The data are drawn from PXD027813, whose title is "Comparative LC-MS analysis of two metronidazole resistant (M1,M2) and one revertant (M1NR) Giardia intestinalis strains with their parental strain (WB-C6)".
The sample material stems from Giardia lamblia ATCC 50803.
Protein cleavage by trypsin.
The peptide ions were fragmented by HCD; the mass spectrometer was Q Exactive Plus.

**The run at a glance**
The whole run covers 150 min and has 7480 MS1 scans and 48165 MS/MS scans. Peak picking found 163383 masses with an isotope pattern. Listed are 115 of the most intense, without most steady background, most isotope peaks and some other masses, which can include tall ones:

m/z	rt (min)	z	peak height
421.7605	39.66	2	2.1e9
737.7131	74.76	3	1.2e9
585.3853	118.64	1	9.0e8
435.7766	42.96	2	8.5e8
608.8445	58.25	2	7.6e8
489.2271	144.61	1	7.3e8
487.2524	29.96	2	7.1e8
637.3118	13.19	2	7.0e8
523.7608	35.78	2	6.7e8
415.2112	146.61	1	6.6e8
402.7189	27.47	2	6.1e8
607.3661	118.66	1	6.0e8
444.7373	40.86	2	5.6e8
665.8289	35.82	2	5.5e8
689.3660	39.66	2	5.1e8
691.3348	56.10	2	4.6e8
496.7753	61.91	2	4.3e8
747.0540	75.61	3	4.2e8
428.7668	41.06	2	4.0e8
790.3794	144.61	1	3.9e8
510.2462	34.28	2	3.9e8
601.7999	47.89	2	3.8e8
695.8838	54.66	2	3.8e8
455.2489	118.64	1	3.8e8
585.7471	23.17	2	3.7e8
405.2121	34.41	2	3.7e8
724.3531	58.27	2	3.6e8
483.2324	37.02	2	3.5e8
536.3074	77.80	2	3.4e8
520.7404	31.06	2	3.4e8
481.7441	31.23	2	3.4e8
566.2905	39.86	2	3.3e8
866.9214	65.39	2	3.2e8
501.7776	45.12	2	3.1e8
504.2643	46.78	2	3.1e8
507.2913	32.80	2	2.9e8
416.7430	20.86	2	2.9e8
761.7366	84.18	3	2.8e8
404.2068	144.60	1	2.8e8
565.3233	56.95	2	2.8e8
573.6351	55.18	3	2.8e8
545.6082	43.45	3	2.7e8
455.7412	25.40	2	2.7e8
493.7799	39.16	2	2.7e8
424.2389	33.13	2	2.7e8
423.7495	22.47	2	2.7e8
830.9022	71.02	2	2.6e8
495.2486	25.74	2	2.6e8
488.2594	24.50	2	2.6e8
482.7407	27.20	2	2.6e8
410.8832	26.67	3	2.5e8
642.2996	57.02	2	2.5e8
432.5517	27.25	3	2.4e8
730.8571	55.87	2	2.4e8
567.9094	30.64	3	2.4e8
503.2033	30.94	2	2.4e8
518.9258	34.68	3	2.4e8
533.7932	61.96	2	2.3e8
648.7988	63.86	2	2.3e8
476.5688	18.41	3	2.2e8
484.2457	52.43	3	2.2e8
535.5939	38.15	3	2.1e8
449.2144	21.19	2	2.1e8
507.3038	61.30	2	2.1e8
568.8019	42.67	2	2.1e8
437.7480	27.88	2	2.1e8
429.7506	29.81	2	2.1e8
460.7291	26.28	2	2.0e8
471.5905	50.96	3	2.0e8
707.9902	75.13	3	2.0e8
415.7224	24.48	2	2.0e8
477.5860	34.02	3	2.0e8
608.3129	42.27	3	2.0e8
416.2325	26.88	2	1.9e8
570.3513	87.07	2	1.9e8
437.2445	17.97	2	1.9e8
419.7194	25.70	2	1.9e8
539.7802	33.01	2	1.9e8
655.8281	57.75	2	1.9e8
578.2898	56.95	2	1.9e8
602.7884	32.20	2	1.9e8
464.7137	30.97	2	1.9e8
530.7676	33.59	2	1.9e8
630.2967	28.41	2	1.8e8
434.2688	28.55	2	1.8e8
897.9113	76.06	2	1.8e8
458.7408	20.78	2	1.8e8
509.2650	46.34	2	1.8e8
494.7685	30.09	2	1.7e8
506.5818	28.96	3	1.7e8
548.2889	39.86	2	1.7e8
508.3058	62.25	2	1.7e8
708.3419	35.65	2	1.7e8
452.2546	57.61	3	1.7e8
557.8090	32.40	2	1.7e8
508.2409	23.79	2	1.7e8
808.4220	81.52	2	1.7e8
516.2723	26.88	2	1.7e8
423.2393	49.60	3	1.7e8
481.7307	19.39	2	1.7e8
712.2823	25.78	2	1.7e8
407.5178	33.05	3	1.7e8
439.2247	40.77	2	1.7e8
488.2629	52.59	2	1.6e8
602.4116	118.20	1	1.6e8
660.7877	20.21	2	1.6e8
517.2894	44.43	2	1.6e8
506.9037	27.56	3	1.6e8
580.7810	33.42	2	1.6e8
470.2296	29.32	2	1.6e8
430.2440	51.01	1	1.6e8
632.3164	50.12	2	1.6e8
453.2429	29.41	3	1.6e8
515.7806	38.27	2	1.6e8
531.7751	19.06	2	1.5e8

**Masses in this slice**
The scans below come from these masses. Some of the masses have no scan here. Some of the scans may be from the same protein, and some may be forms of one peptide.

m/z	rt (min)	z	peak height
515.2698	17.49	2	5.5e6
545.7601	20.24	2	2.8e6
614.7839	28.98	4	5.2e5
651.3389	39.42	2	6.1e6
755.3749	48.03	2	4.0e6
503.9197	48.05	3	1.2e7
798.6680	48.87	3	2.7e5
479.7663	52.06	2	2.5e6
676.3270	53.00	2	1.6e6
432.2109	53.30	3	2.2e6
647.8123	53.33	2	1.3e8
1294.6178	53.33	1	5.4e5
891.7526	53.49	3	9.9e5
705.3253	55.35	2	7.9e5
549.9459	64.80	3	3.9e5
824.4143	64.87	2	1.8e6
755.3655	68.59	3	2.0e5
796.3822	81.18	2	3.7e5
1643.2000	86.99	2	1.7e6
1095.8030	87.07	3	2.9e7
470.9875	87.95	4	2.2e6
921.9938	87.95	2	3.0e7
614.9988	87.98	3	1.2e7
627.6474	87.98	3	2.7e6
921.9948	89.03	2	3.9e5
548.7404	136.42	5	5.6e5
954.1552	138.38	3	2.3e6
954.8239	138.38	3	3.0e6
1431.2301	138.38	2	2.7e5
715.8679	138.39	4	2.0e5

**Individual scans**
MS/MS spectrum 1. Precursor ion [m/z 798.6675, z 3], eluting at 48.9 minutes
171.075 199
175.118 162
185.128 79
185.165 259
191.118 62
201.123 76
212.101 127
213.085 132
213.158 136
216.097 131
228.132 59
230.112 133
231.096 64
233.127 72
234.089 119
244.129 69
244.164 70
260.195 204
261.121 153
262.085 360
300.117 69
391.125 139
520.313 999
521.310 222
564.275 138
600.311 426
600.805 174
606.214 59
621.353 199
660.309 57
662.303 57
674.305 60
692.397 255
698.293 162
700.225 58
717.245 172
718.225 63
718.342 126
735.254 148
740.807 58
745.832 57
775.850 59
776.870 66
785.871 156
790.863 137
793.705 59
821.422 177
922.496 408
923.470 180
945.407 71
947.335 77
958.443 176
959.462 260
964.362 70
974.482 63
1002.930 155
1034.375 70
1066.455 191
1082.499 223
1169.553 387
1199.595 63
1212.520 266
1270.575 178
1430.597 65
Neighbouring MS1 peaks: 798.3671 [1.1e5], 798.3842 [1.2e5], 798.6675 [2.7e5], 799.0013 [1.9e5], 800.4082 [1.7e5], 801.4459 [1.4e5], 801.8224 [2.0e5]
Match: TC(+57.02)ENTETQC(+57.02)TSC(+57.02)TEATPYLK
Estimated probability: 0.99
Peaks accounted for:
212.101,internal TQ-H2O
213.085,internal TE-H2O
216.097,internal NT
230.112,internal TQ
231.096,internal TE
233.127,internal PY-CO
234.089,a_2
260.195,y_2
261.121,internal PY
262.085,b_2
391.125,b_3
520.313,y_4
606.214,b_5
621.353,y_5
692.397,y_6
717.245,b_6-H2O
718.225,b_6-NH3
735.254,b_6
821.422,y_7
922.496,y_8
945.407,y_16²⁺
947.335,b_8-NH3
964.362,b_8
1082.499,y_9
1169.553,y_10
1270.575,y_11
1430.597,y_12

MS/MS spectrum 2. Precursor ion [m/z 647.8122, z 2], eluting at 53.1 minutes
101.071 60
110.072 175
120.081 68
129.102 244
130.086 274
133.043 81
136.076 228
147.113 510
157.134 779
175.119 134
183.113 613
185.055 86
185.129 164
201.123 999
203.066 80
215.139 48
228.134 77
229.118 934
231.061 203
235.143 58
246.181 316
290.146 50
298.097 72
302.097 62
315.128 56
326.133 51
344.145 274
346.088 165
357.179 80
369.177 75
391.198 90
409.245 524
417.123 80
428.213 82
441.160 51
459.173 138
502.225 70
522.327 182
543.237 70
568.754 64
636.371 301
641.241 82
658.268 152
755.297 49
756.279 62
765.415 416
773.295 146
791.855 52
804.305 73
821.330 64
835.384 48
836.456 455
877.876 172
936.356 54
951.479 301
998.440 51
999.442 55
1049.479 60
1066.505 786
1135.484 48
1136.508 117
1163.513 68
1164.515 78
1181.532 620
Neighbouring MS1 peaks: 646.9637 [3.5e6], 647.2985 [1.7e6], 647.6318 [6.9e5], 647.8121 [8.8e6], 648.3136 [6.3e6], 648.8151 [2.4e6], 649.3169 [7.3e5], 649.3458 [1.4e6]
Match: LDDDAENLYVK
Estimated probability: 0.99
Peaks accounted for:
129.102,y_1-H2O
130.086,y_1-NH3
136.076,imm(Y)
147.113,y_1
201.123,a_2
203.066,internal DD-CO
228.134,internal NL
229.118,b_2
231.061,internal DD
246.181,y_2
302.097,internal DDA
315.128,internal AEN
326.133,b_3-H2O
344.145,b_3
346.088,internal DDD
357.179,internal ENL
391.198,internal NLY
409.245,y_3
417.123,internal DDDA
428.213,internal AENL
441.160,b_4-H2O
459.173,b_4
522.327,y_4
636.371,y_5
641.241,b_6-H2O
765.415,y_6
773.295,b_7
836.456,y_7
951.479,y_8
1049.479,y_9-NH3
1066.505,y_9
1163.513,y_10-H2O
1164.515,y_10-NH3
1181.532,y_10

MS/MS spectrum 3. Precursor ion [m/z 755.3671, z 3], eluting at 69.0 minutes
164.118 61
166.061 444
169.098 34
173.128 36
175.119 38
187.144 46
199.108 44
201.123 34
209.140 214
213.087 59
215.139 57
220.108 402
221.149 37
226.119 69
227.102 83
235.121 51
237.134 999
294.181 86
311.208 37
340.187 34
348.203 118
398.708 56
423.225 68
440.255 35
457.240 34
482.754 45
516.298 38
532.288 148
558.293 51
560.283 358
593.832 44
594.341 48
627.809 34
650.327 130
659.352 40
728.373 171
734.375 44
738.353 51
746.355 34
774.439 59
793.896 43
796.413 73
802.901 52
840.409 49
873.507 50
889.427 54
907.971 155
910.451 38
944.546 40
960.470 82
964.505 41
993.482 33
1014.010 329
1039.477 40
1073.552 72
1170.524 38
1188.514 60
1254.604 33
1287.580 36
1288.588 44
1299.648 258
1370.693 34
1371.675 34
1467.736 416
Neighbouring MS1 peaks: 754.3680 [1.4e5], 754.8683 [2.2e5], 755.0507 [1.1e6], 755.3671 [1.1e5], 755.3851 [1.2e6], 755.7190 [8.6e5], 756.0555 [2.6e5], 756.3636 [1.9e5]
Match: ASALPMSRC(+57.02)RMDLNDIAGQR via the M+2 peak
Estimated probability: 0.35
Lower-ranked matches: HLTASMNASASDEQKRQFSR, 0.05
Peaks accounted for (top candidate):
175.119,y_1
398.708,b_8-H2O²⁺
440.255,b_5
659.352,y_6
793.896,y_13-H2O²⁺
796.413,b_8-H2O
802.901,y_13²⁺
960.470,y_16²⁺

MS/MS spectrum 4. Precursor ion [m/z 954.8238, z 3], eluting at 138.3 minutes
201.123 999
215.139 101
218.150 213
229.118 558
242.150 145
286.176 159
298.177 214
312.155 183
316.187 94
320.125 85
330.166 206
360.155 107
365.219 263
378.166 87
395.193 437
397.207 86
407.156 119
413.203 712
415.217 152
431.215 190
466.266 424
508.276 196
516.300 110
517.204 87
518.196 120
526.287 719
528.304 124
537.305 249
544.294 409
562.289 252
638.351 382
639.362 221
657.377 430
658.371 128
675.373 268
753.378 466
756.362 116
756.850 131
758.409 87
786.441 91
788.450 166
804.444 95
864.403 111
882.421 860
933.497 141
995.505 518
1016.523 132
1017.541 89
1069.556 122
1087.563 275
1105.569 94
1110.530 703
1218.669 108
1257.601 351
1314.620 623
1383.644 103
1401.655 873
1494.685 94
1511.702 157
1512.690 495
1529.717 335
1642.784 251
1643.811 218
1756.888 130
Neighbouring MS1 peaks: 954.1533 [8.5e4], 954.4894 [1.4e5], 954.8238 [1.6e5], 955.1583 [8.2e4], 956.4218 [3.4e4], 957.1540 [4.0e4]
Match: DITTLLFETALIQSGFDIEDTATFAK via the M+2 peak
Estimated probability: 0.99
Peaks accounted for:
201.123,a_2
215.139,internal IT
218.150,y_2
229.118,b_2
242.150,internal IQ
286.176,internal TAL
298.177,internal ITT-H2O
312.155,b_3-H2O
316.187,internal ITT
320.125,internal GFD
330.166,b_3
360.155,internal FET-H2O
365.219,y_3
378.166,internal FET
407.156,internal SGFD
413.203,b_4-H2O
415.217,internal ETAL
431.215,b_4
466.266,y_4
516.300,a_5
526.287,b_5-H2O
537.305,y_5
544.294,b_5
638.351,y_6
657.377,b_6
753.378,y_7
756.362,y_14-H2O²⁺
756.850,y_14-NH3²⁺
786.441,b_7-H2O
804.444,b_7
864.403,y_8-H2O
882.421,y_8
933.497,b_8
995.505,y_9
1016.523,b_9-H2O
1087.563,b_10-H2O
1105.569,b_10
1110.530,y_10
1218.669,b_11
1257.601,y_11
1314.620,y_12
1383.644,y_13-H2O
1401.655,y_13
1511.702,y_14-H2O
1512.690,y_14-NH3
1529.717,y_14
1642.784,y_15

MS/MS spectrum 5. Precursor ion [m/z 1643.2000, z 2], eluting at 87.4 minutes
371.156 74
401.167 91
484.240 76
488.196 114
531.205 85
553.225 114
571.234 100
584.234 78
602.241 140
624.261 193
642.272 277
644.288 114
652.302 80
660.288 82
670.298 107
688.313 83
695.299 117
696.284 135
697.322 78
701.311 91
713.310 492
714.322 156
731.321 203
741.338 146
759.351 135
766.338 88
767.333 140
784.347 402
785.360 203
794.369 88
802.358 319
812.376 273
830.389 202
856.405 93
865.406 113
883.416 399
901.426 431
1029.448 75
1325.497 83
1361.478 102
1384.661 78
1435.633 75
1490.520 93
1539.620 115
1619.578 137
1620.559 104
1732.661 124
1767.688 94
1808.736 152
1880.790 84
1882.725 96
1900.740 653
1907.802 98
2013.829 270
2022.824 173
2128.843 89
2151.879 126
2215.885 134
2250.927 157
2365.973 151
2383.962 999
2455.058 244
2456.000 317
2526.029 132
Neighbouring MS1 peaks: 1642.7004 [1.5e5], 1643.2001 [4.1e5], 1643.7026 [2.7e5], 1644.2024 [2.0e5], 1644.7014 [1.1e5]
Match: VSLGDDTAAAPASDLPALEEC(+57.02)HDEEDVDEVD via the M+1 peak
Estimated probability: 0.90
Peaks accounted for:
371.156,internal PASD
401.167,internal LGDD
484.240,internal PASDL
670.298,b_7-H2O
688.313,b_7
741.338,b_8-H2O
759.351,b_8
812.376,b_9-H2O
830.389,b_9
883.416,b_10-H2O
901.426,b_10
1361.478,y_11
1384.661,b_15
1490.520,y_12
1619.578,y_13
1732.661,y_14
1882.725,y_16-H2O
1900.740,y_16
2013.829,y_17
2128.843,y_18
2215.885,y_19
2365.973,y_21-H2O
2383.962,y_21
2526.029,y_23

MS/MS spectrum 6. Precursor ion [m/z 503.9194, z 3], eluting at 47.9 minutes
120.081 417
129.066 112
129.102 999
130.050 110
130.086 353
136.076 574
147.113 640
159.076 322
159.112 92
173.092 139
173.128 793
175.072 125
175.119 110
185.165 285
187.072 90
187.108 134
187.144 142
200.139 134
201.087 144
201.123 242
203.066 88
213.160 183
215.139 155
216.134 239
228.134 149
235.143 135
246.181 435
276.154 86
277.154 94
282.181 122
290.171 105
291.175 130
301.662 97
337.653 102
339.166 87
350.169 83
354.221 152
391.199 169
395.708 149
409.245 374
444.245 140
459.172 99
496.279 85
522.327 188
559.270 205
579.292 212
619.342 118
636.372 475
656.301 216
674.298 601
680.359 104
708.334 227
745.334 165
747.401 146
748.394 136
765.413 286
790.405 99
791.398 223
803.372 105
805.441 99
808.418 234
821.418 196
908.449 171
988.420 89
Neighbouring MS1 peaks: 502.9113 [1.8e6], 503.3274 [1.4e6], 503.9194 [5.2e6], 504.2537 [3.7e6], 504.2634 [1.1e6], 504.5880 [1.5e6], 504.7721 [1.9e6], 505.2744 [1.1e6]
Compared with scan 2, this peptide measures about 215.13 Da heavier. Recurring here: scan 2's y_1, y_2, y_3, y_4, y_5 and y_6. Moved by the same mass: scan 2's b_2 to 444.245 (b_4 here), b_3 to 559.270 (b_5 here), b_4 to 674.298 (b_6 here), b_7 to 988.420 (b_9 here).
Match: SKLDDDAENLYVK
Estimated probability: 0.99
Peaks accounted for:
129.102,y_1-H2O
130.086,y_1-NH3
136.076,imm(Y)
147.113,y_1
159.076,internal DA-CO
173.092,internal AE-CO
187.072,internal DA
200.139,internal NL-CO
201.087,internal AE
216.134,b_2
228.134,internal NL
246.181,y_2
277.154,internal LY
337.653,b_6²⁺
391.199,internal NLY
409.245,y_3
444.245,b_4
459.172,internal LDDD
522.327,y_4
559.270,b_5
619.342,y_5-NH3
636.372,y_5
674.298,b_6
745.334,b_7
747.401,y_6-H2O
765.413,y_6
988.420,b_9

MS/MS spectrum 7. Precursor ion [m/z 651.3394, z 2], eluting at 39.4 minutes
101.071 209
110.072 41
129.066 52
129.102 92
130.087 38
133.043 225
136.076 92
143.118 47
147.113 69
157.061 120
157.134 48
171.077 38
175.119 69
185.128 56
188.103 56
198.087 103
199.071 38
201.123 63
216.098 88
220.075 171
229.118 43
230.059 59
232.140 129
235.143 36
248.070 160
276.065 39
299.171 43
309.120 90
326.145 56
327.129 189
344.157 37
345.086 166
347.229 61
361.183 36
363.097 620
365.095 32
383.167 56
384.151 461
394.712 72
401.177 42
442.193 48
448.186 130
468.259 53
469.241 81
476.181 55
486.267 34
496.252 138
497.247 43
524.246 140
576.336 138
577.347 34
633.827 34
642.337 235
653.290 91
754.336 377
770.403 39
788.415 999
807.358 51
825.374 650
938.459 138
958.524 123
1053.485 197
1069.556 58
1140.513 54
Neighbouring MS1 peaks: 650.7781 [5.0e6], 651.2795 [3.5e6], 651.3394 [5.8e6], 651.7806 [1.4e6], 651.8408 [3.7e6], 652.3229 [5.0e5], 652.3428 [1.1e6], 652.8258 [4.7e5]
Match: QSQGIPDTQSLK
Estimated probability: 0.99
Peaks accounted for:
101.071,a_1
129.102,y_1-H2O
130.087,y_1-NH3
147.113,y_1
188.103,a_2
198.087,b_2-H2O
199.071,b_2-NH3
201.123,internal SL
216.098,b_2
299.171,internal QGI
326.145,b_3-H2O
327.129,b_3-NH3
344.157,b_3
347.229,y_3
383.167,b_4-H2O
384.151,b_4-NH3
394.712,y_7²⁺
401.177,b_4
442.193,internal PDTQ
496.252,b_5-H2O
576.336,y_5
642.337,precursor-H2O²⁺
770.403,y_7-H2O
788.415,y_7
958.524,y_9
1069.556,y_10-NH3
Apparently also in the isolation window: C(+57.02)SDIATEYEGR (2+, m/z 650.78): y_1 175.119, y_2 232.140, b_2 248.070, y_3 361.183, b_3 363.097, b_4 476.181, y_4 524.246, y_5 653.290, y_6 754.336, y_7 825.374, y_8 938.459, y_9 1053.485, y_10 1140.513

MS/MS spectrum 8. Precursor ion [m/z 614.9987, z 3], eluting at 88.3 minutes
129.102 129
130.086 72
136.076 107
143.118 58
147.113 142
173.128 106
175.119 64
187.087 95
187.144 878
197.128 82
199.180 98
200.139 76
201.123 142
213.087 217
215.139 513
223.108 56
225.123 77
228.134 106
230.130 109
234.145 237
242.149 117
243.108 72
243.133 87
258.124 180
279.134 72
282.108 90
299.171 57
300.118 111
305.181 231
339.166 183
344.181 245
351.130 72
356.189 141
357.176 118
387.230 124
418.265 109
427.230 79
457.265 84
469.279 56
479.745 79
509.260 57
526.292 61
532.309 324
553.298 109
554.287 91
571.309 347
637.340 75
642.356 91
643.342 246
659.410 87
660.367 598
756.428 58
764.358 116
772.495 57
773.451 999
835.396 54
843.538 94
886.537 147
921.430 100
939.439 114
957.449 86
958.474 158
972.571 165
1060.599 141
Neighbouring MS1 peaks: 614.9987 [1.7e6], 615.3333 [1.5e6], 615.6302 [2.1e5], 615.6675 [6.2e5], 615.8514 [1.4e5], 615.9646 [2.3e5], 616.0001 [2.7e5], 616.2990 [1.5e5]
Match: TLELNPDSSIIQNLASK
Estimated probability: 0.99
Peaks accounted for:
129.102,y_1-H2O
130.086,y_1-NH3
147.113,y_1
187.144,a_2
197.128,b_2-H2O
200.139,internal LN-CO
201.123,y_4-NH3²⁺
213.087,internal PD
215.139,b_2
225.123,internal LE-H2O
228.134,internal LN
234.145,y_2
242.149,internal IQ
243.108,internal QN
243.133,internal LE
282.108,internal PDS-H2O
299.171,internal NLA
300.118,internal PDS
305.181,y_3
339.166,internal ELN-H2O
344.181,b_3
356.189,internal IQN
357.176,internal ELN
387.230,y_7²⁺
418.265,y_4
427.230,internal QNLA
457.265,b_4
469.279,internal IIQN
532.309,y_5
553.298,b_5-H2O
554.287,b_5-NH3
571.309,b_5
642.356,y_6-H2O
643.342,y_6-NH3
660.367,y_6
756.428,y_7-NH3
773.451,y_7
886.537,y_8
939.439,b_9-H2O
957.449,b_9
1060.599,y_10

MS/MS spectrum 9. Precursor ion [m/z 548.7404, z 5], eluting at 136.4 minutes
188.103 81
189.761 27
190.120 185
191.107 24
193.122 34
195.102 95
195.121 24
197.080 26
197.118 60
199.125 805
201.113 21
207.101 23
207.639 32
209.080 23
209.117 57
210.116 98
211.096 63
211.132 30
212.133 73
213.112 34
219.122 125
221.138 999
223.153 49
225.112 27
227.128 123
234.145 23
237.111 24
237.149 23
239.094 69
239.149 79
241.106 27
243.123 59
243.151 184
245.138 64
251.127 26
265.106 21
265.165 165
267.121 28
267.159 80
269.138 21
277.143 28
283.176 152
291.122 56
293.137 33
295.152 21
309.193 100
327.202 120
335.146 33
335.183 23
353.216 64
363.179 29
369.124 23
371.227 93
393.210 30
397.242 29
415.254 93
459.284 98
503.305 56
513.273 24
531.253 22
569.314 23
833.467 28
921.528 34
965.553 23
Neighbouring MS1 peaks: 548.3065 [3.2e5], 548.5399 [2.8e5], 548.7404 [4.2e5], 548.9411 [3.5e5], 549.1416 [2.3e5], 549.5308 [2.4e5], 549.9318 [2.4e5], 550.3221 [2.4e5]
Match: unknown

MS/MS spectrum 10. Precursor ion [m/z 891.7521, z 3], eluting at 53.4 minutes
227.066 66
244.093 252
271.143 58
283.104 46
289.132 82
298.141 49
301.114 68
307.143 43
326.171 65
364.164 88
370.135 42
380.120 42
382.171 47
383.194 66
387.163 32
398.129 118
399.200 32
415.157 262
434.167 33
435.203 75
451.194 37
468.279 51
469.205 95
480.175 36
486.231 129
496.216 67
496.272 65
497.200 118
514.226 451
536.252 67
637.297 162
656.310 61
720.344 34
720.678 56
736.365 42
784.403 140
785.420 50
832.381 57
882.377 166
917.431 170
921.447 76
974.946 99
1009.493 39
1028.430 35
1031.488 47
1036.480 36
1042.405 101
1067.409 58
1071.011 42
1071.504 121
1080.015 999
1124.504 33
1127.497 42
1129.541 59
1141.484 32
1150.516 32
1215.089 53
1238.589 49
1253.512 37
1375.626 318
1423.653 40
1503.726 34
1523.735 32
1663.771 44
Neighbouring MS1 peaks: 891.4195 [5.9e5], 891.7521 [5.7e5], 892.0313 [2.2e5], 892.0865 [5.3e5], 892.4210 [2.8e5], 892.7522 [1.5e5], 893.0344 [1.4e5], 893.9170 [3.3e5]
Match: DQGNVPIDGIC(+57.02)KPQNDNAVTTAGC(+57.02)K via the M+1 peak
Estimated probability: 0.99
Peaks accounted for:
227.066,b_2-NH3
244.093,b_2
283.104,b_3-H2O
289.132,y_2-H2O
301.114,b_3
307.143,y_2
326.171,internal PID
364.164,y_3
383.194,internal PIDG
387.163,a_4
398.129,b_4-NH3
399.200,internal QGNV
415.157,b_4
435.203,y_4
486.231,a_5
496.216,b_5-H2O
497.200,b_5-NH3
514.226,b_5
536.252,y_5
637.297,y_6
656.310,internal PIDGIC(+57.02)
736.365,y_7
832.381,y_15²⁺
917.431,y_17²⁺
921.447,y_9
974.946,y_18²⁺
1009.493,b_10
1031.488,y_19²⁺
1036.480,y_10
1071.011,y_20-H2O²⁺
1071.504,y_20-NH3²⁺
1080.015,y_20²⁺
1129.541,y_21²⁺
1150.516,y_11
1215.089,y_23²⁺
1375.626,y_13
1503.726,y_14

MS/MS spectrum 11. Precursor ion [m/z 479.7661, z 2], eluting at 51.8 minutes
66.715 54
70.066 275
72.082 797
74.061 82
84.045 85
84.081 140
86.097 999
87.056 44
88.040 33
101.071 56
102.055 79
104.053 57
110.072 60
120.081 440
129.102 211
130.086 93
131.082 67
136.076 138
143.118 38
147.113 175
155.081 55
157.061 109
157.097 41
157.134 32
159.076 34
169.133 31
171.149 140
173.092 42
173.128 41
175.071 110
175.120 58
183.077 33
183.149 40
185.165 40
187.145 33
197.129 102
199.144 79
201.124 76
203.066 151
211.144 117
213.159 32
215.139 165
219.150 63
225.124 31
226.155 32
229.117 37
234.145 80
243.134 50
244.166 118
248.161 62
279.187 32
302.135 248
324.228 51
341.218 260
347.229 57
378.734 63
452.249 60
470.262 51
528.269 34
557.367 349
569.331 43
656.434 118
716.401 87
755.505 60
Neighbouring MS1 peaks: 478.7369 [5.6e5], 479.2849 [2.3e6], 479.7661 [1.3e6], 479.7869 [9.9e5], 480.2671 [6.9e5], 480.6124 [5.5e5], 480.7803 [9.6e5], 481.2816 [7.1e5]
Match: ELFVEPPK
Estimated probability: 0.99
Peaks accounted for:
70.066,imm(P)
72.082,imm(V)
84.045,imm(E-H2O)
84.081,imm(K-NH3)
86.097,imm(L/I)
102.055,a_1
120.081,imm(F)
129.102,y_1-H2O
130.086,y_1-NH3
147.113,y_1
201.124,internal VE-CO
215.139,a_2
225.124,b_2-H2O
226.155,y_2-H2O
229.117,internal VE
243.134,b_2
244.166,y_2
341.218,y_3
452.249,y_4-H2O
470.262,y_4
569.331,y_5
716.401,y_6

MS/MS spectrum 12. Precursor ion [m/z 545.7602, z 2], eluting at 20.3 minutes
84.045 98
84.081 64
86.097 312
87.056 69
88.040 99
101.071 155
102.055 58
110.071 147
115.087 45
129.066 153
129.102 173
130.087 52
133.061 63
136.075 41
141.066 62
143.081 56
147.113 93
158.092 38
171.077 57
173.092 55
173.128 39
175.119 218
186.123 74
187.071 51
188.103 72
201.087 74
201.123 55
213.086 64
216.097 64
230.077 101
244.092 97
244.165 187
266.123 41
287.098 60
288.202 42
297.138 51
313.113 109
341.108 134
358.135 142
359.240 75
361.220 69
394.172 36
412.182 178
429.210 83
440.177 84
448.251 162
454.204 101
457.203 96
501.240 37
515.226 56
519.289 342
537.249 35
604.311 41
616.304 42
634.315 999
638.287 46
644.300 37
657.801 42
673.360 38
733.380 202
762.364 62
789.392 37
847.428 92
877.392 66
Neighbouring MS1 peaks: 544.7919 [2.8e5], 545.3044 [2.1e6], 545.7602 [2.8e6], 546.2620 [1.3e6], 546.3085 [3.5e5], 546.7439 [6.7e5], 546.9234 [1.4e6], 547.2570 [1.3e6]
Match: AGDNVDASSVR
Estimated probability: 0.99
Peaks accounted for:
87.056,imm(N)
88.040,imm(D)
101.071,a_2
129.066,b_2
158.092,y_1-NH3
175.119,y_1
187.071,internal DA
216.097,a_3
230.077,internal DN
244.092,b_3
287.098,internal GDN
341.108,b_4-NH3
358.135,b_4
361.220,y_3
429.210,a_5
440.177,b_5-NH3
448.251,y_4
457.203,b_5
501.240,y_10-H2O²⁺
519.289,y_5
537.249,precursor-NH3²⁺
616.304,y_6-H2O
634.315,y_6
733.380,y_7
847.428,y_8

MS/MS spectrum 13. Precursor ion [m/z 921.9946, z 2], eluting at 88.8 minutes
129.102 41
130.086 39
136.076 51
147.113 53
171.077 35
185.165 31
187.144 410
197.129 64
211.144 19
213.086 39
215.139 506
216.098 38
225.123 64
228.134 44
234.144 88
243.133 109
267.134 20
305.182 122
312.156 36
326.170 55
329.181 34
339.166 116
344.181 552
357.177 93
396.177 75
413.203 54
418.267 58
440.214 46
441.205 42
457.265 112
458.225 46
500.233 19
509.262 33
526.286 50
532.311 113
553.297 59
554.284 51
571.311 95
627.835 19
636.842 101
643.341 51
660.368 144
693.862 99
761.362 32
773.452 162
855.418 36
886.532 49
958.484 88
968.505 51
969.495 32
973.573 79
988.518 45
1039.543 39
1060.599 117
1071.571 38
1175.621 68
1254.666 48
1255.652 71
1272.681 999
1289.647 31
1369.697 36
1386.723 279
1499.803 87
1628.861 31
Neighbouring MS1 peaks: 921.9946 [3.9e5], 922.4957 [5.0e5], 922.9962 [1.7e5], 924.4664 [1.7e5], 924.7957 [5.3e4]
Same neutral mass as scan 8, in a different charge state. Shared peaks include scan 8's y_2, y_3, y_4, y_5, y_6, y_7, y_8 and y_10.
Match: TLELNPDSSIIQNLASK
Estimated probability: 0.99
Peaks accounted for:
129.102,y_1-H2O
130.086,y_1-NH3
147.113,y_1
187.144,a_2
197.129,b_2-H2O
213.086,internal PD
215.139,b_2
225.123,internal LE-H2O
228.134,internal LN
234.144,y_2
243.133,internal LE
305.182,y_3
326.170,b_3-H2O
339.166,internal ELN-H2O
344.181,b_3
357.177,internal ELN
418.267,y_4
440.214,internal LNPD
457.265,b_4
500.233,internal PDSSI
532.311,y_5
553.297,b_5-H2O
554.284,b_5-NH3
571.311,b_5
627.835,y_12-H2O²⁺
636.842,y_12²⁺
643.341,y_6-NH3
660.368,y_6
693.862,y_13²⁺
773.452,y_7
886.532,y_8
973.573,y_9
1060.599,y_10
1175.621,y_11
1254.666,y_12-H2O
1255.652,y_12-NH3
1272.681,y_12
1369.697,y_13-NH3
1386.723,y_13
1499.803,y_14
1628.861,y_15

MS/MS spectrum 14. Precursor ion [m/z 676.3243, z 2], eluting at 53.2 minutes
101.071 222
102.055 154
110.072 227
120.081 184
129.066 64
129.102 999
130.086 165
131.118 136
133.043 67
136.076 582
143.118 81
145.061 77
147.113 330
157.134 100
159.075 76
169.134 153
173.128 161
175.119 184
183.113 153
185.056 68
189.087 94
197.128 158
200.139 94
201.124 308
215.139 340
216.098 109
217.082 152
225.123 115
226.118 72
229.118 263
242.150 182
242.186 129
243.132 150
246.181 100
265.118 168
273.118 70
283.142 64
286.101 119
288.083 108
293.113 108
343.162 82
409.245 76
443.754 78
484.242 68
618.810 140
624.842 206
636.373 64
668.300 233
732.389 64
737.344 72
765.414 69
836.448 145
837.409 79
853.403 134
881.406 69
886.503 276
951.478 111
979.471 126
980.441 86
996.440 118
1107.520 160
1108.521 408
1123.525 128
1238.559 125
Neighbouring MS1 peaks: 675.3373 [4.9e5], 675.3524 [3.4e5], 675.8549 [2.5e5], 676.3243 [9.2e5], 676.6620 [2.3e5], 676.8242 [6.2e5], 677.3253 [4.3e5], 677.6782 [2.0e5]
Relative to scan 2, this peptide measures about 57.02 Da heavier. Recurring here: scan 2's b_2, y_1, y_2, y_3, y_5, y_6, y_7 and y_8. Moved by the same mass: scan 2's y_9 to 1123.525, y_10 to 1238.559.
Match: LDD(+57.02)DAENLYVK
Estimated probability: 0.70
Peaks accounted for:
102.055,imm(E)
129.102,y_1-H2O
130.086,y_1-NH3
136.076,imm(Y)
147.113,y_1
201.124,a_2
229.118,b_2
246.181,y_2
409.245,y_3
636.373,y_5
765.414,y_6
836.448,y_7
951.478,y_8
1123.525,y_9
1238.559,y_10

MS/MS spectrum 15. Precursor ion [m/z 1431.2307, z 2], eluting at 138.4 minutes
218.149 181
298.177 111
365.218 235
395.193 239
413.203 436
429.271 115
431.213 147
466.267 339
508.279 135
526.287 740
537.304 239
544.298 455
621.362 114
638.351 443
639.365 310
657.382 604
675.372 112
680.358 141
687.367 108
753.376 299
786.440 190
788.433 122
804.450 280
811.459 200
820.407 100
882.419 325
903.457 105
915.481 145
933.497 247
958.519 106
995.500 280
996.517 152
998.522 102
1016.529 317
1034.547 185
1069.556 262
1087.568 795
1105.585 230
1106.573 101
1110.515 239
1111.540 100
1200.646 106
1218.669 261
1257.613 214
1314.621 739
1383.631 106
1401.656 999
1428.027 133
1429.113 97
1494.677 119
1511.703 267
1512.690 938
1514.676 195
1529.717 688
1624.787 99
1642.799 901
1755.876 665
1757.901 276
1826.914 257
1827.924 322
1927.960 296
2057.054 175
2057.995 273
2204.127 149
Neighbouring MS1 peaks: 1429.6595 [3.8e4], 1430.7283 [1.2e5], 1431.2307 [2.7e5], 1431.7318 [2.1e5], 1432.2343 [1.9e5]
Match: DITTLLFETALIQSGFDIEDTATFAK via the M+1 peak
Estimated probability: 0.99
Peaks accounted for:
218.149,y_2
365.218,y_3
413.203,b_4-H2O
429.271,internal ITTL
431.213,b_4
466.267,y_4
526.287,b_5-H2O
537.304,y_5
544.298,b_5
638.351,y_6
639.365,b_6-H2O
657.382,b_6
753.376,y_7
786.440,b_7-H2O
804.450,b_7
882.419,y_8
915.481,b_8-H2O
933.497,b_8
995.500,y_9
1016.529,b_9-H2O
1034.547,b_9
1087.568,b_10-H2O
1105.585,b_10
1200.646,b_11-H2O
1218.669,b_11
1257.613,y_11
1314.621,y_12
1383.631,y_13-H2O
1401.656,y_13
1511.703,y_14-H2O
1512.690,y_14-NH3
1529.717,y_14
1624.787,y_15-H2O
1642.799,y_15
1755.876,y_16
1826.914,y_17
1827.924,y_17 iso1
1927.960,y_18

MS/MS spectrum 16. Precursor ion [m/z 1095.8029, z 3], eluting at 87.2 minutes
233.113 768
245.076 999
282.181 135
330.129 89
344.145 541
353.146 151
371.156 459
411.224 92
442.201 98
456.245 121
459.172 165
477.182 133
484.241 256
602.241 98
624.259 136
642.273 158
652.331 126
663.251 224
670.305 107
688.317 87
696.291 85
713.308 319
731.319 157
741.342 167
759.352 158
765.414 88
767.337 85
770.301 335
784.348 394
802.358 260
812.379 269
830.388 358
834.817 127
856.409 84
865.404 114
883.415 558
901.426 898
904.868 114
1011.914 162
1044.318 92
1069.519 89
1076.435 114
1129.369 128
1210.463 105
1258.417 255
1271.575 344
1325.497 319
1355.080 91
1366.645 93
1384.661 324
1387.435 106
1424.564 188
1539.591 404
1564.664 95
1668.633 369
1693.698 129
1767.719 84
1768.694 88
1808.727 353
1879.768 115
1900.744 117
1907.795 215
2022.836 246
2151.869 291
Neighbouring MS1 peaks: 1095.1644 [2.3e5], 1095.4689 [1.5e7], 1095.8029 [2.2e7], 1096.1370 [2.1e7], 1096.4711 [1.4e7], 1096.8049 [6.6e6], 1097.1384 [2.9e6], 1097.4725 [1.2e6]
Match: VSLGDDTAAAPASDLPALEEC(+57.02)HDEEDVDEVD via the M+1 peak
Estimated probability: 0.90
Peaks accounted for:
233.113,y_2
282.181,b_3-H2O
330.129,internal DVD
344.145,y_3-H2O
371.156,internal PASD
411.224,internal PALE
459.172,y_4-H2O
477.182,y_4
484.241,internal PASDL
670.305,b_7-H2O
688.317,b_7
741.342,b_8-H2O
759.352,b_8
812.379,b_9-H2O
830.388,b_9
883.415,b_10-H2O
901.426,b_10
1069.519,b_12
1271.575,b_14
1355.080,b_26²⁺
1366.645,b_15-H2O
1384.661,b_15
1900.744,y_16

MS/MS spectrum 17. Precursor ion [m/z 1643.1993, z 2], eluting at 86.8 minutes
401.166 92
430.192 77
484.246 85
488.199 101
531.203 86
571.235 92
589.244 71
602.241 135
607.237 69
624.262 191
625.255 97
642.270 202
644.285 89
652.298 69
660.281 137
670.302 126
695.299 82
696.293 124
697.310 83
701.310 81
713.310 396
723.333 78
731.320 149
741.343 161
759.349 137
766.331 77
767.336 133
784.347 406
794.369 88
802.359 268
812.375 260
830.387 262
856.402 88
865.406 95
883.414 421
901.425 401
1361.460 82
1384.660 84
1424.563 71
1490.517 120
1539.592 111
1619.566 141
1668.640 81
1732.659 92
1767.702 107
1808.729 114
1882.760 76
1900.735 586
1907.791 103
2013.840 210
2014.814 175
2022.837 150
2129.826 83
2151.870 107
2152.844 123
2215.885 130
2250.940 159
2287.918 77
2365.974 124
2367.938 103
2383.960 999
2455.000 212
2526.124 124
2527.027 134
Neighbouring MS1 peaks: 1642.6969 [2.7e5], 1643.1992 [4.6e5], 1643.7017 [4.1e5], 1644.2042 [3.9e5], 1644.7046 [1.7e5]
Match: VSLGDDTAAAPASDLPALEEC(+57.02)HDEEDVDEVD via the M+1 peak
Estimated probability: 0.90
Peaks accounted for:
401.166,internal LGDD
670.302,b_7-H2O
741.343,b_8-H2O
759.349,b_8
812.375,b_9-H2O
830.387,b_9
883.414,b_10-H2O
901.425,b_10
1361.460,y_11
1384.660,b_15
1490.517,y_12
1619.566,y_13
1732.659,y_14
1900.735,y_16
2013.840,y_17
2215.885,y_19
2365.974,y_21-H2O
2383.960,y_21
2455.000,y_22

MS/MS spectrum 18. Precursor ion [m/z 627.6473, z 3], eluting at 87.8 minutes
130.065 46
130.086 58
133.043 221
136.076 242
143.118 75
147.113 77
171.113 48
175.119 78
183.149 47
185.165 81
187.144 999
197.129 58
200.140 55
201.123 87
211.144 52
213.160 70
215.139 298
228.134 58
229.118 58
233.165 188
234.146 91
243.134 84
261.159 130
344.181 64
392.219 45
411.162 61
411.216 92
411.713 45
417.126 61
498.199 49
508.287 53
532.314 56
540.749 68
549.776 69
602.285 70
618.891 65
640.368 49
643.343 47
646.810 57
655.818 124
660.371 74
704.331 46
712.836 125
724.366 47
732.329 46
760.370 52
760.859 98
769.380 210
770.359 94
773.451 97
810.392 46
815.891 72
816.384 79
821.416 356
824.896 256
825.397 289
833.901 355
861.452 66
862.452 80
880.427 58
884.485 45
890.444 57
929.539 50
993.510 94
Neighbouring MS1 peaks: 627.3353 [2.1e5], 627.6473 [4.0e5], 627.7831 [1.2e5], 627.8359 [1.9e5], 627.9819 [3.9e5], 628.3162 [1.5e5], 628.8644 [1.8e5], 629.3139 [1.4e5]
Relative to scan 13, this peptide measures about 37.95 Da heavier. Shared peaks include scan 13's b_2, b_3, y_1, y_2, y_5, y_6 and y_7. Moved by the same mass, divided by the ion's charge: scan 13's y_12²⁺ to 655.818, y_13²⁺ to 712.836.
Match: TLELNPDSSIIQNLASK plus a calcium ion in place of two protons (+37.947 Da), site not determined
Estimated probability: 0.90
Peaks accounted for:
130.086,y_1-NH3
147.113,y_1
187.144,a_2
197.129,b_2-H2O
200.140,internal LN-CO
201.123,y_4-NH3²⁺
215.139,b_2
228.134,internal LN
234.146,y_2
243.134,internal LE
344.181,b_3
532.314,y_5
643.343,y_6-NH3
646.810,y_12-H2O²⁺
655.818,y_12²⁺
660.371,y_6
704.331,y_13-NH3²⁺
712.836,y_13²⁺
760.370,y_14-H2O²⁺
769.380,y_14²⁺
773.451,y_7
824.896,y_15-H2O²⁺
825.397,y_15-NH3²⁺
833.901,y_15²⁺
890.444,y_16²⁺

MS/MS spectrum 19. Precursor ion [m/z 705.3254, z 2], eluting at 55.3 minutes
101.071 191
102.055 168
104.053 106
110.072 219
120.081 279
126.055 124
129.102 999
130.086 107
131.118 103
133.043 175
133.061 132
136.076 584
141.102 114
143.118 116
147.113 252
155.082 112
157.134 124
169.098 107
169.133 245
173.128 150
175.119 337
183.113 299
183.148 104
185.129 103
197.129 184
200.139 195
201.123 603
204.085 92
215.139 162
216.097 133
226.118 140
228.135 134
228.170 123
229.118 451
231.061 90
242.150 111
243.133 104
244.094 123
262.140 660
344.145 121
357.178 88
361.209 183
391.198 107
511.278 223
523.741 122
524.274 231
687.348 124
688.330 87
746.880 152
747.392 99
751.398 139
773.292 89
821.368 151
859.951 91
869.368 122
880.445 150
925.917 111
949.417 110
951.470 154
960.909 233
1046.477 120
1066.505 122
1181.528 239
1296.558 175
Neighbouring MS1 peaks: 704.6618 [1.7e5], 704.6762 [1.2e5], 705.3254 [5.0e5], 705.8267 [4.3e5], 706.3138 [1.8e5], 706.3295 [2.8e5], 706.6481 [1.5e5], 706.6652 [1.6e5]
Relative to scan 2, the neutral mass is about 115.03 Da heavier. The peaks in common include that scan's b_2, b_3 and b_7. Moved by the same mass: scan 2's y_1 to 262.140 (y_2 here), y_2 to 361.209 (y_3 here), y_3 to 524.274 (y_4 here), y_5 to 751.398 (y_6 here), y_6 to 880.445 (y_7 here).
Match: LDDDAENLYVKD
Estimated probability: 0.99
Peaks accounted for:
102.055,imm(E)
136.076,imm(Y)
201.123,a_2
229.118,b_2
262.140,y_2
344.145,b_3
357.178,internal ENL
361.209,y_3
391.198,internal NLY
524.274,y_4
751.398,y_6
773.292,b_7
880.445,y_7
951.470,y_8
1066.505,y_9
1181.528,y_10
1296.558,y_11

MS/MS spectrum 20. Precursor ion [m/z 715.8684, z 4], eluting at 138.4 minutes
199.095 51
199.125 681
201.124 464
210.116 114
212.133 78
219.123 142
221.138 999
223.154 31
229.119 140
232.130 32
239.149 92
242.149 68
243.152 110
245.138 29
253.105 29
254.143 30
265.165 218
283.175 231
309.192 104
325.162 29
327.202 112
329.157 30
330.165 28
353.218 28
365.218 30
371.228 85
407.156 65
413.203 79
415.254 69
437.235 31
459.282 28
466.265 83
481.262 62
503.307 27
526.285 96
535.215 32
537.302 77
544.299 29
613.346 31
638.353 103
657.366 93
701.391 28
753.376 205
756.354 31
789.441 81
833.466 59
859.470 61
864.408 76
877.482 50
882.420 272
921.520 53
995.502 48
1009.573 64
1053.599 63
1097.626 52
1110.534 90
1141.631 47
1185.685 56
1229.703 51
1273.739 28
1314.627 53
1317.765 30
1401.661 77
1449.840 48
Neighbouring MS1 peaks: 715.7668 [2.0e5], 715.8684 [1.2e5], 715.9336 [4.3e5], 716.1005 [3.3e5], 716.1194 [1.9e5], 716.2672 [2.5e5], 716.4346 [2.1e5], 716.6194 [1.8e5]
Match: DITTLLFETALIQSGFDIEDTATFAK
Estimated probability: 0.99
Peaks accounted for:
201.124,a_2
229.119,b_2
330.165,b_3
365.218,y_3
407.156,internal SGFD
413.203,b_4-H2O
466.265,y_4
526.285,b_5-H2O
537.302,y_5
544.299,b_5
638.353,y_6
753.376,y_7
756.354,y_14-H2O²⁺
864.408,y_8-H2O
882.420,y_8
995.502,y_9
1110.534,y_10
1314.627,y_12
1401.661,y_13

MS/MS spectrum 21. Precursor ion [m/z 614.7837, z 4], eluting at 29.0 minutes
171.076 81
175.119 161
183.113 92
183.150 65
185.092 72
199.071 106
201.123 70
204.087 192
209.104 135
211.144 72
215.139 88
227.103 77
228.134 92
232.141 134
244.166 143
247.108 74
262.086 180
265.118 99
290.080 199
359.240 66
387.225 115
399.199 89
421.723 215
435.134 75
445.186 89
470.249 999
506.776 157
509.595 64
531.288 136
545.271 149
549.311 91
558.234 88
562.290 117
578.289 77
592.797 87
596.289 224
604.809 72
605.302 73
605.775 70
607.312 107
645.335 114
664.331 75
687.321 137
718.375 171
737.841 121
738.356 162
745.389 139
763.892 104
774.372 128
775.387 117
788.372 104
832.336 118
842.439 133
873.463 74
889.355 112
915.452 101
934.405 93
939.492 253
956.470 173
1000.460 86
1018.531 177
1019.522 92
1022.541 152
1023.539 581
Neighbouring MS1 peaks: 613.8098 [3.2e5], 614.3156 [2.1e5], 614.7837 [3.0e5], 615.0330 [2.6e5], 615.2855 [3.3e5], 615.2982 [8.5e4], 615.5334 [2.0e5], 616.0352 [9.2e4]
Match: KYTGVDGC(+57.02)TTC(+57.02)EKPEQATDAPK
Estimated probability: 0.90
Peaks accounted for:
244.166,y_2
531.288,b_5-H2O
549.311,b_5
607.312,y_11²⁺
664.331,b_6
687.321,y_12²⁺
737.841,y_13²⁺
788.372,y_14²⁺
956.470,y_9

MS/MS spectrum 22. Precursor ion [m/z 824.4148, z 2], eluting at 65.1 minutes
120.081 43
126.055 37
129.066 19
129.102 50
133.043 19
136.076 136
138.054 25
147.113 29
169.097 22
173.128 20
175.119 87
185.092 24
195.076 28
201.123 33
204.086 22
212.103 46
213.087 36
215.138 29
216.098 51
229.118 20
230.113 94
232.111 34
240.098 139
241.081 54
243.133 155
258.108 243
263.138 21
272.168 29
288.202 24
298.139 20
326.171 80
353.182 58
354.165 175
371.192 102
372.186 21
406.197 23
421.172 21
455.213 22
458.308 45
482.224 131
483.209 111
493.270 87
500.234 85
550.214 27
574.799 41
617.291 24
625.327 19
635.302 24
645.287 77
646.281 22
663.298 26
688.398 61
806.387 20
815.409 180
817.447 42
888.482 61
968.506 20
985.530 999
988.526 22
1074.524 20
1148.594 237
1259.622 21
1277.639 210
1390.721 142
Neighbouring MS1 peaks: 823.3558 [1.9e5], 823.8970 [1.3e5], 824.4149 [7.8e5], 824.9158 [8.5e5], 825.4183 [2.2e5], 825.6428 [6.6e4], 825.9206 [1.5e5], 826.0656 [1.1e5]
Match: QEIEYPAETEAVIR
Estimated probability: 0.99
Peaks accounted for:
136.076,imm(Y)
169.097,internal PA
175.119,y_1
215.138,internal EI-CO
230.113,a_2
240.098,b_2-H2O
241.081,b_2-NH3
243.133,internal EI
258.108,b_2
288.202,y_2
298.139,internal PAE
353.182,b_3-H2O
354.165,b_3-NH3
371.192,b_3
406.197,internal IEY
458.308,y_4
482.224,b_4-H2O
483.209,b_4-NH3
493.270,y_9²⁺
500.234,b_4
574.799,y_10²⁺
635.302,a_5
645.287,b_5-H2O
663.298,b_5
688.398,y_6
815.409,precursor-H2O²⁺
817.447,y_7
888.482,y_8
968.506,y_9-NH3
985.530,y_9
1148.594,y_10
1259.622,y_11-H2O
1277.639,y_11
1390.721,y_12

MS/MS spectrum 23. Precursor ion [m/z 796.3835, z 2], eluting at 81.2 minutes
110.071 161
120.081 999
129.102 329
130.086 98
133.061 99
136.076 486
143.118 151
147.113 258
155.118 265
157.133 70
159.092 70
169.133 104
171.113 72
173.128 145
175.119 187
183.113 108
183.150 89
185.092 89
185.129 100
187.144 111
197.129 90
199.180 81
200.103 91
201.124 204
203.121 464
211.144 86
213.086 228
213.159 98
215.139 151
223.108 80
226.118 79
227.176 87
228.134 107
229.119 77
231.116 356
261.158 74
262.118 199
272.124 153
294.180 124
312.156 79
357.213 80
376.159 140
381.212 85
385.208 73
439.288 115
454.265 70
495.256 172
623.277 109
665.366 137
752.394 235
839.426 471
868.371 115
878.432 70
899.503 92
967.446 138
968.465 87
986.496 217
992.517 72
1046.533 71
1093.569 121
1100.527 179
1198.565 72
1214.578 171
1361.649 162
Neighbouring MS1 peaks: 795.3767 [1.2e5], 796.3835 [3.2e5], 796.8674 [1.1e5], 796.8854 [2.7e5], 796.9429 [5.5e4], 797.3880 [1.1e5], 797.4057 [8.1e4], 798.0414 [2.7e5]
Match: VMFNNFSSGINSFK
Estimated probability: 0.99
Peaks accounted for:
120.081,imm(F)
129.102,y_1-H2O
130.086,y_1-NH3
143.118,internal GI-CO
147.113,y_1
171.113,internal GI
203.121,a_2
228.134,internal IN
231.116,b_2
262.118,internal FN
294.180,y_2
376.159,internal FNN
381.212,y_3
495.256,y_4
665.366,y_6
752.394,y_7
839.426,y_8
986.496,y_9
1100.527,y_10
1214.578,y_11
1361.649,y_12

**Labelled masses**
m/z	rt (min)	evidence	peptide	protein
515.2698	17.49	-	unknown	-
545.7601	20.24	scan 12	AGDNVDASSVR	VSP (A8BVA8)
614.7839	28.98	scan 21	KYTGVDGC(+57.02)TTC(+57.02)EKPEQATDAPK	VSP (A8BVA8)
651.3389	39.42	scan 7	QSQGIPDTQSLK	Uncharacterized protein (A0A644F6S5)
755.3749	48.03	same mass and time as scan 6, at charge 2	SKLDDDAENLYVK	Heat shock protein 90 (A0A644F9H9)
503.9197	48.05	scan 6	SKLDDDAENLYVK	Heat shock protein 90 (A0A644F9H9)
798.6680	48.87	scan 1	TC(+57.02)ENTETQC(+57.02)TSC(+57.02)TEATPYLK	VSP (A8BVA8)
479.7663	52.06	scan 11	ELFVEPPK	Uncharacterized protein (A0A644F6S5)
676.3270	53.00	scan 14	LDD(+57.02)DAENLYVK (uncertain)	Heat shock protein 90 (A0A644F9H9), if the peptide is right
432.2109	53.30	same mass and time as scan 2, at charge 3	LDDDAENLYVK	Heat shock protein 90 (A0A644F9H9)
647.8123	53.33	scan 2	LDDDAENLYVK	Heat shock protein 90 (A0A644F9H9)
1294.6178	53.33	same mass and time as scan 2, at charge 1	LDDDAENLYVK	Heat shock protein 90 (A0A644F9H9)
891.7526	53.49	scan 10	DQGNVPIDGIC(+57.02)KPQNDNAVTTAGC(+57.02)K via the M+1 peak	VSP (A8BVA8)
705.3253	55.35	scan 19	LDDDAENLYVKD	Heat shock protein 90 (A0A644F9H9)
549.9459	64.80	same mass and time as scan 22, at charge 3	QEIEYPAETEAVIR	Uncharacterized protein (A0A644F6S5)
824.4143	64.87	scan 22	QEIEYPAETEAVIR	Uncharacterized protein (A0A644F6S5)
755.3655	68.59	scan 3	ASALPMSRC(+57.02)RMDLNDIAGQR via the M+2 peak (only a guess)	Uncharacterized protein (A0A644F6S5), if the peptide is right
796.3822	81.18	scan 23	VMFNNFSSGINSFK	Uncharacterized protein (A0A644F6S5)
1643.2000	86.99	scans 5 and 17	VSLGDDTAAAPASDLPALEEC(+57.02)HDEEDVDEVD via the M+1 peak	Heat shock protein 90 (A0A644F9H9)
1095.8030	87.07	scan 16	VSLGDDTAAAPASDLPALEEC(+57.02)HDEEDVDEVD via the M+1 peak	Heat shock protein 90 (A0A644F9H9)
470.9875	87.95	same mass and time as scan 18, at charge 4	TLELNPDSSIIQNLASK and a calcium ion in place of two protons (+37.947 Da), position not fixed by the fragments	Heat shock protein 90 (A0A644F9H9)
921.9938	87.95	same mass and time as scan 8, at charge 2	TLELNPDSSIIQNLASK	Heat shock protein 90 (A0A644F9H9)
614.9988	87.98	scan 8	TLELNPDSSIIQNLASK	Heat shock protein 90 (A0A644F9H9)
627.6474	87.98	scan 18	TLELNPDSSIIQNLASK with a calcium ion in place of two protons (+37.947 Da) (unlocalised)	Heat shock protein 90 (A0A644F9H9)
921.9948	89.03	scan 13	TLELNPDSSIIQNLASK	Heat shock protein 90 (A0A644F9H9)
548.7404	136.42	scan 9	unknown	-
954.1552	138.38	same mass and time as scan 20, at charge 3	DITTLLFETALIQSGFDIEDTATFAK	Heat shock protein 90 (A0A644F9H9)
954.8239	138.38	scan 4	DITTLLFETALIQSGFDIEDTATFAK via the M+2 peak	Heat shock protein 90 (A0A644F9H9)
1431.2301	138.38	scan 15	DITTLLFETALIQSGFDIEDTATFAK via the M+1 peak	Heat shock protein 90 (A0A644F9H9)
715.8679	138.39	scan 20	DITTLLFETALIQSGFDIEDTATFAK	Heat shock protein 90 (A0A644F9H9)

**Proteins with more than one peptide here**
- Scans 1, 10, 12 and 21: 4 peptides of VSP (GL50803_00119706, A8BVA8). These scans cover residues 45-69, 72-82, 157-178 and 229-248 of its 673 residues.
- Scans 2, 4, 5, 6, 8, 13, 15, 16, 17, 18, 19 and 20: 6 peptides of Heat shock protein 90 (GL50803_0098054, A0A644F9H9). These scans cover residues 613-666 and 674-704 of its 704 residues. Scan 14 may belong here too.
- Scans 7, 11, 22 and 23: 4 peptides of Uncharacterized protein (GL50803_0029796, A0A644F6S5). These scans cover residues 102-113, 196-209, 271-278 and 301-314 of its 359 residues. Scan 3 may belong here too.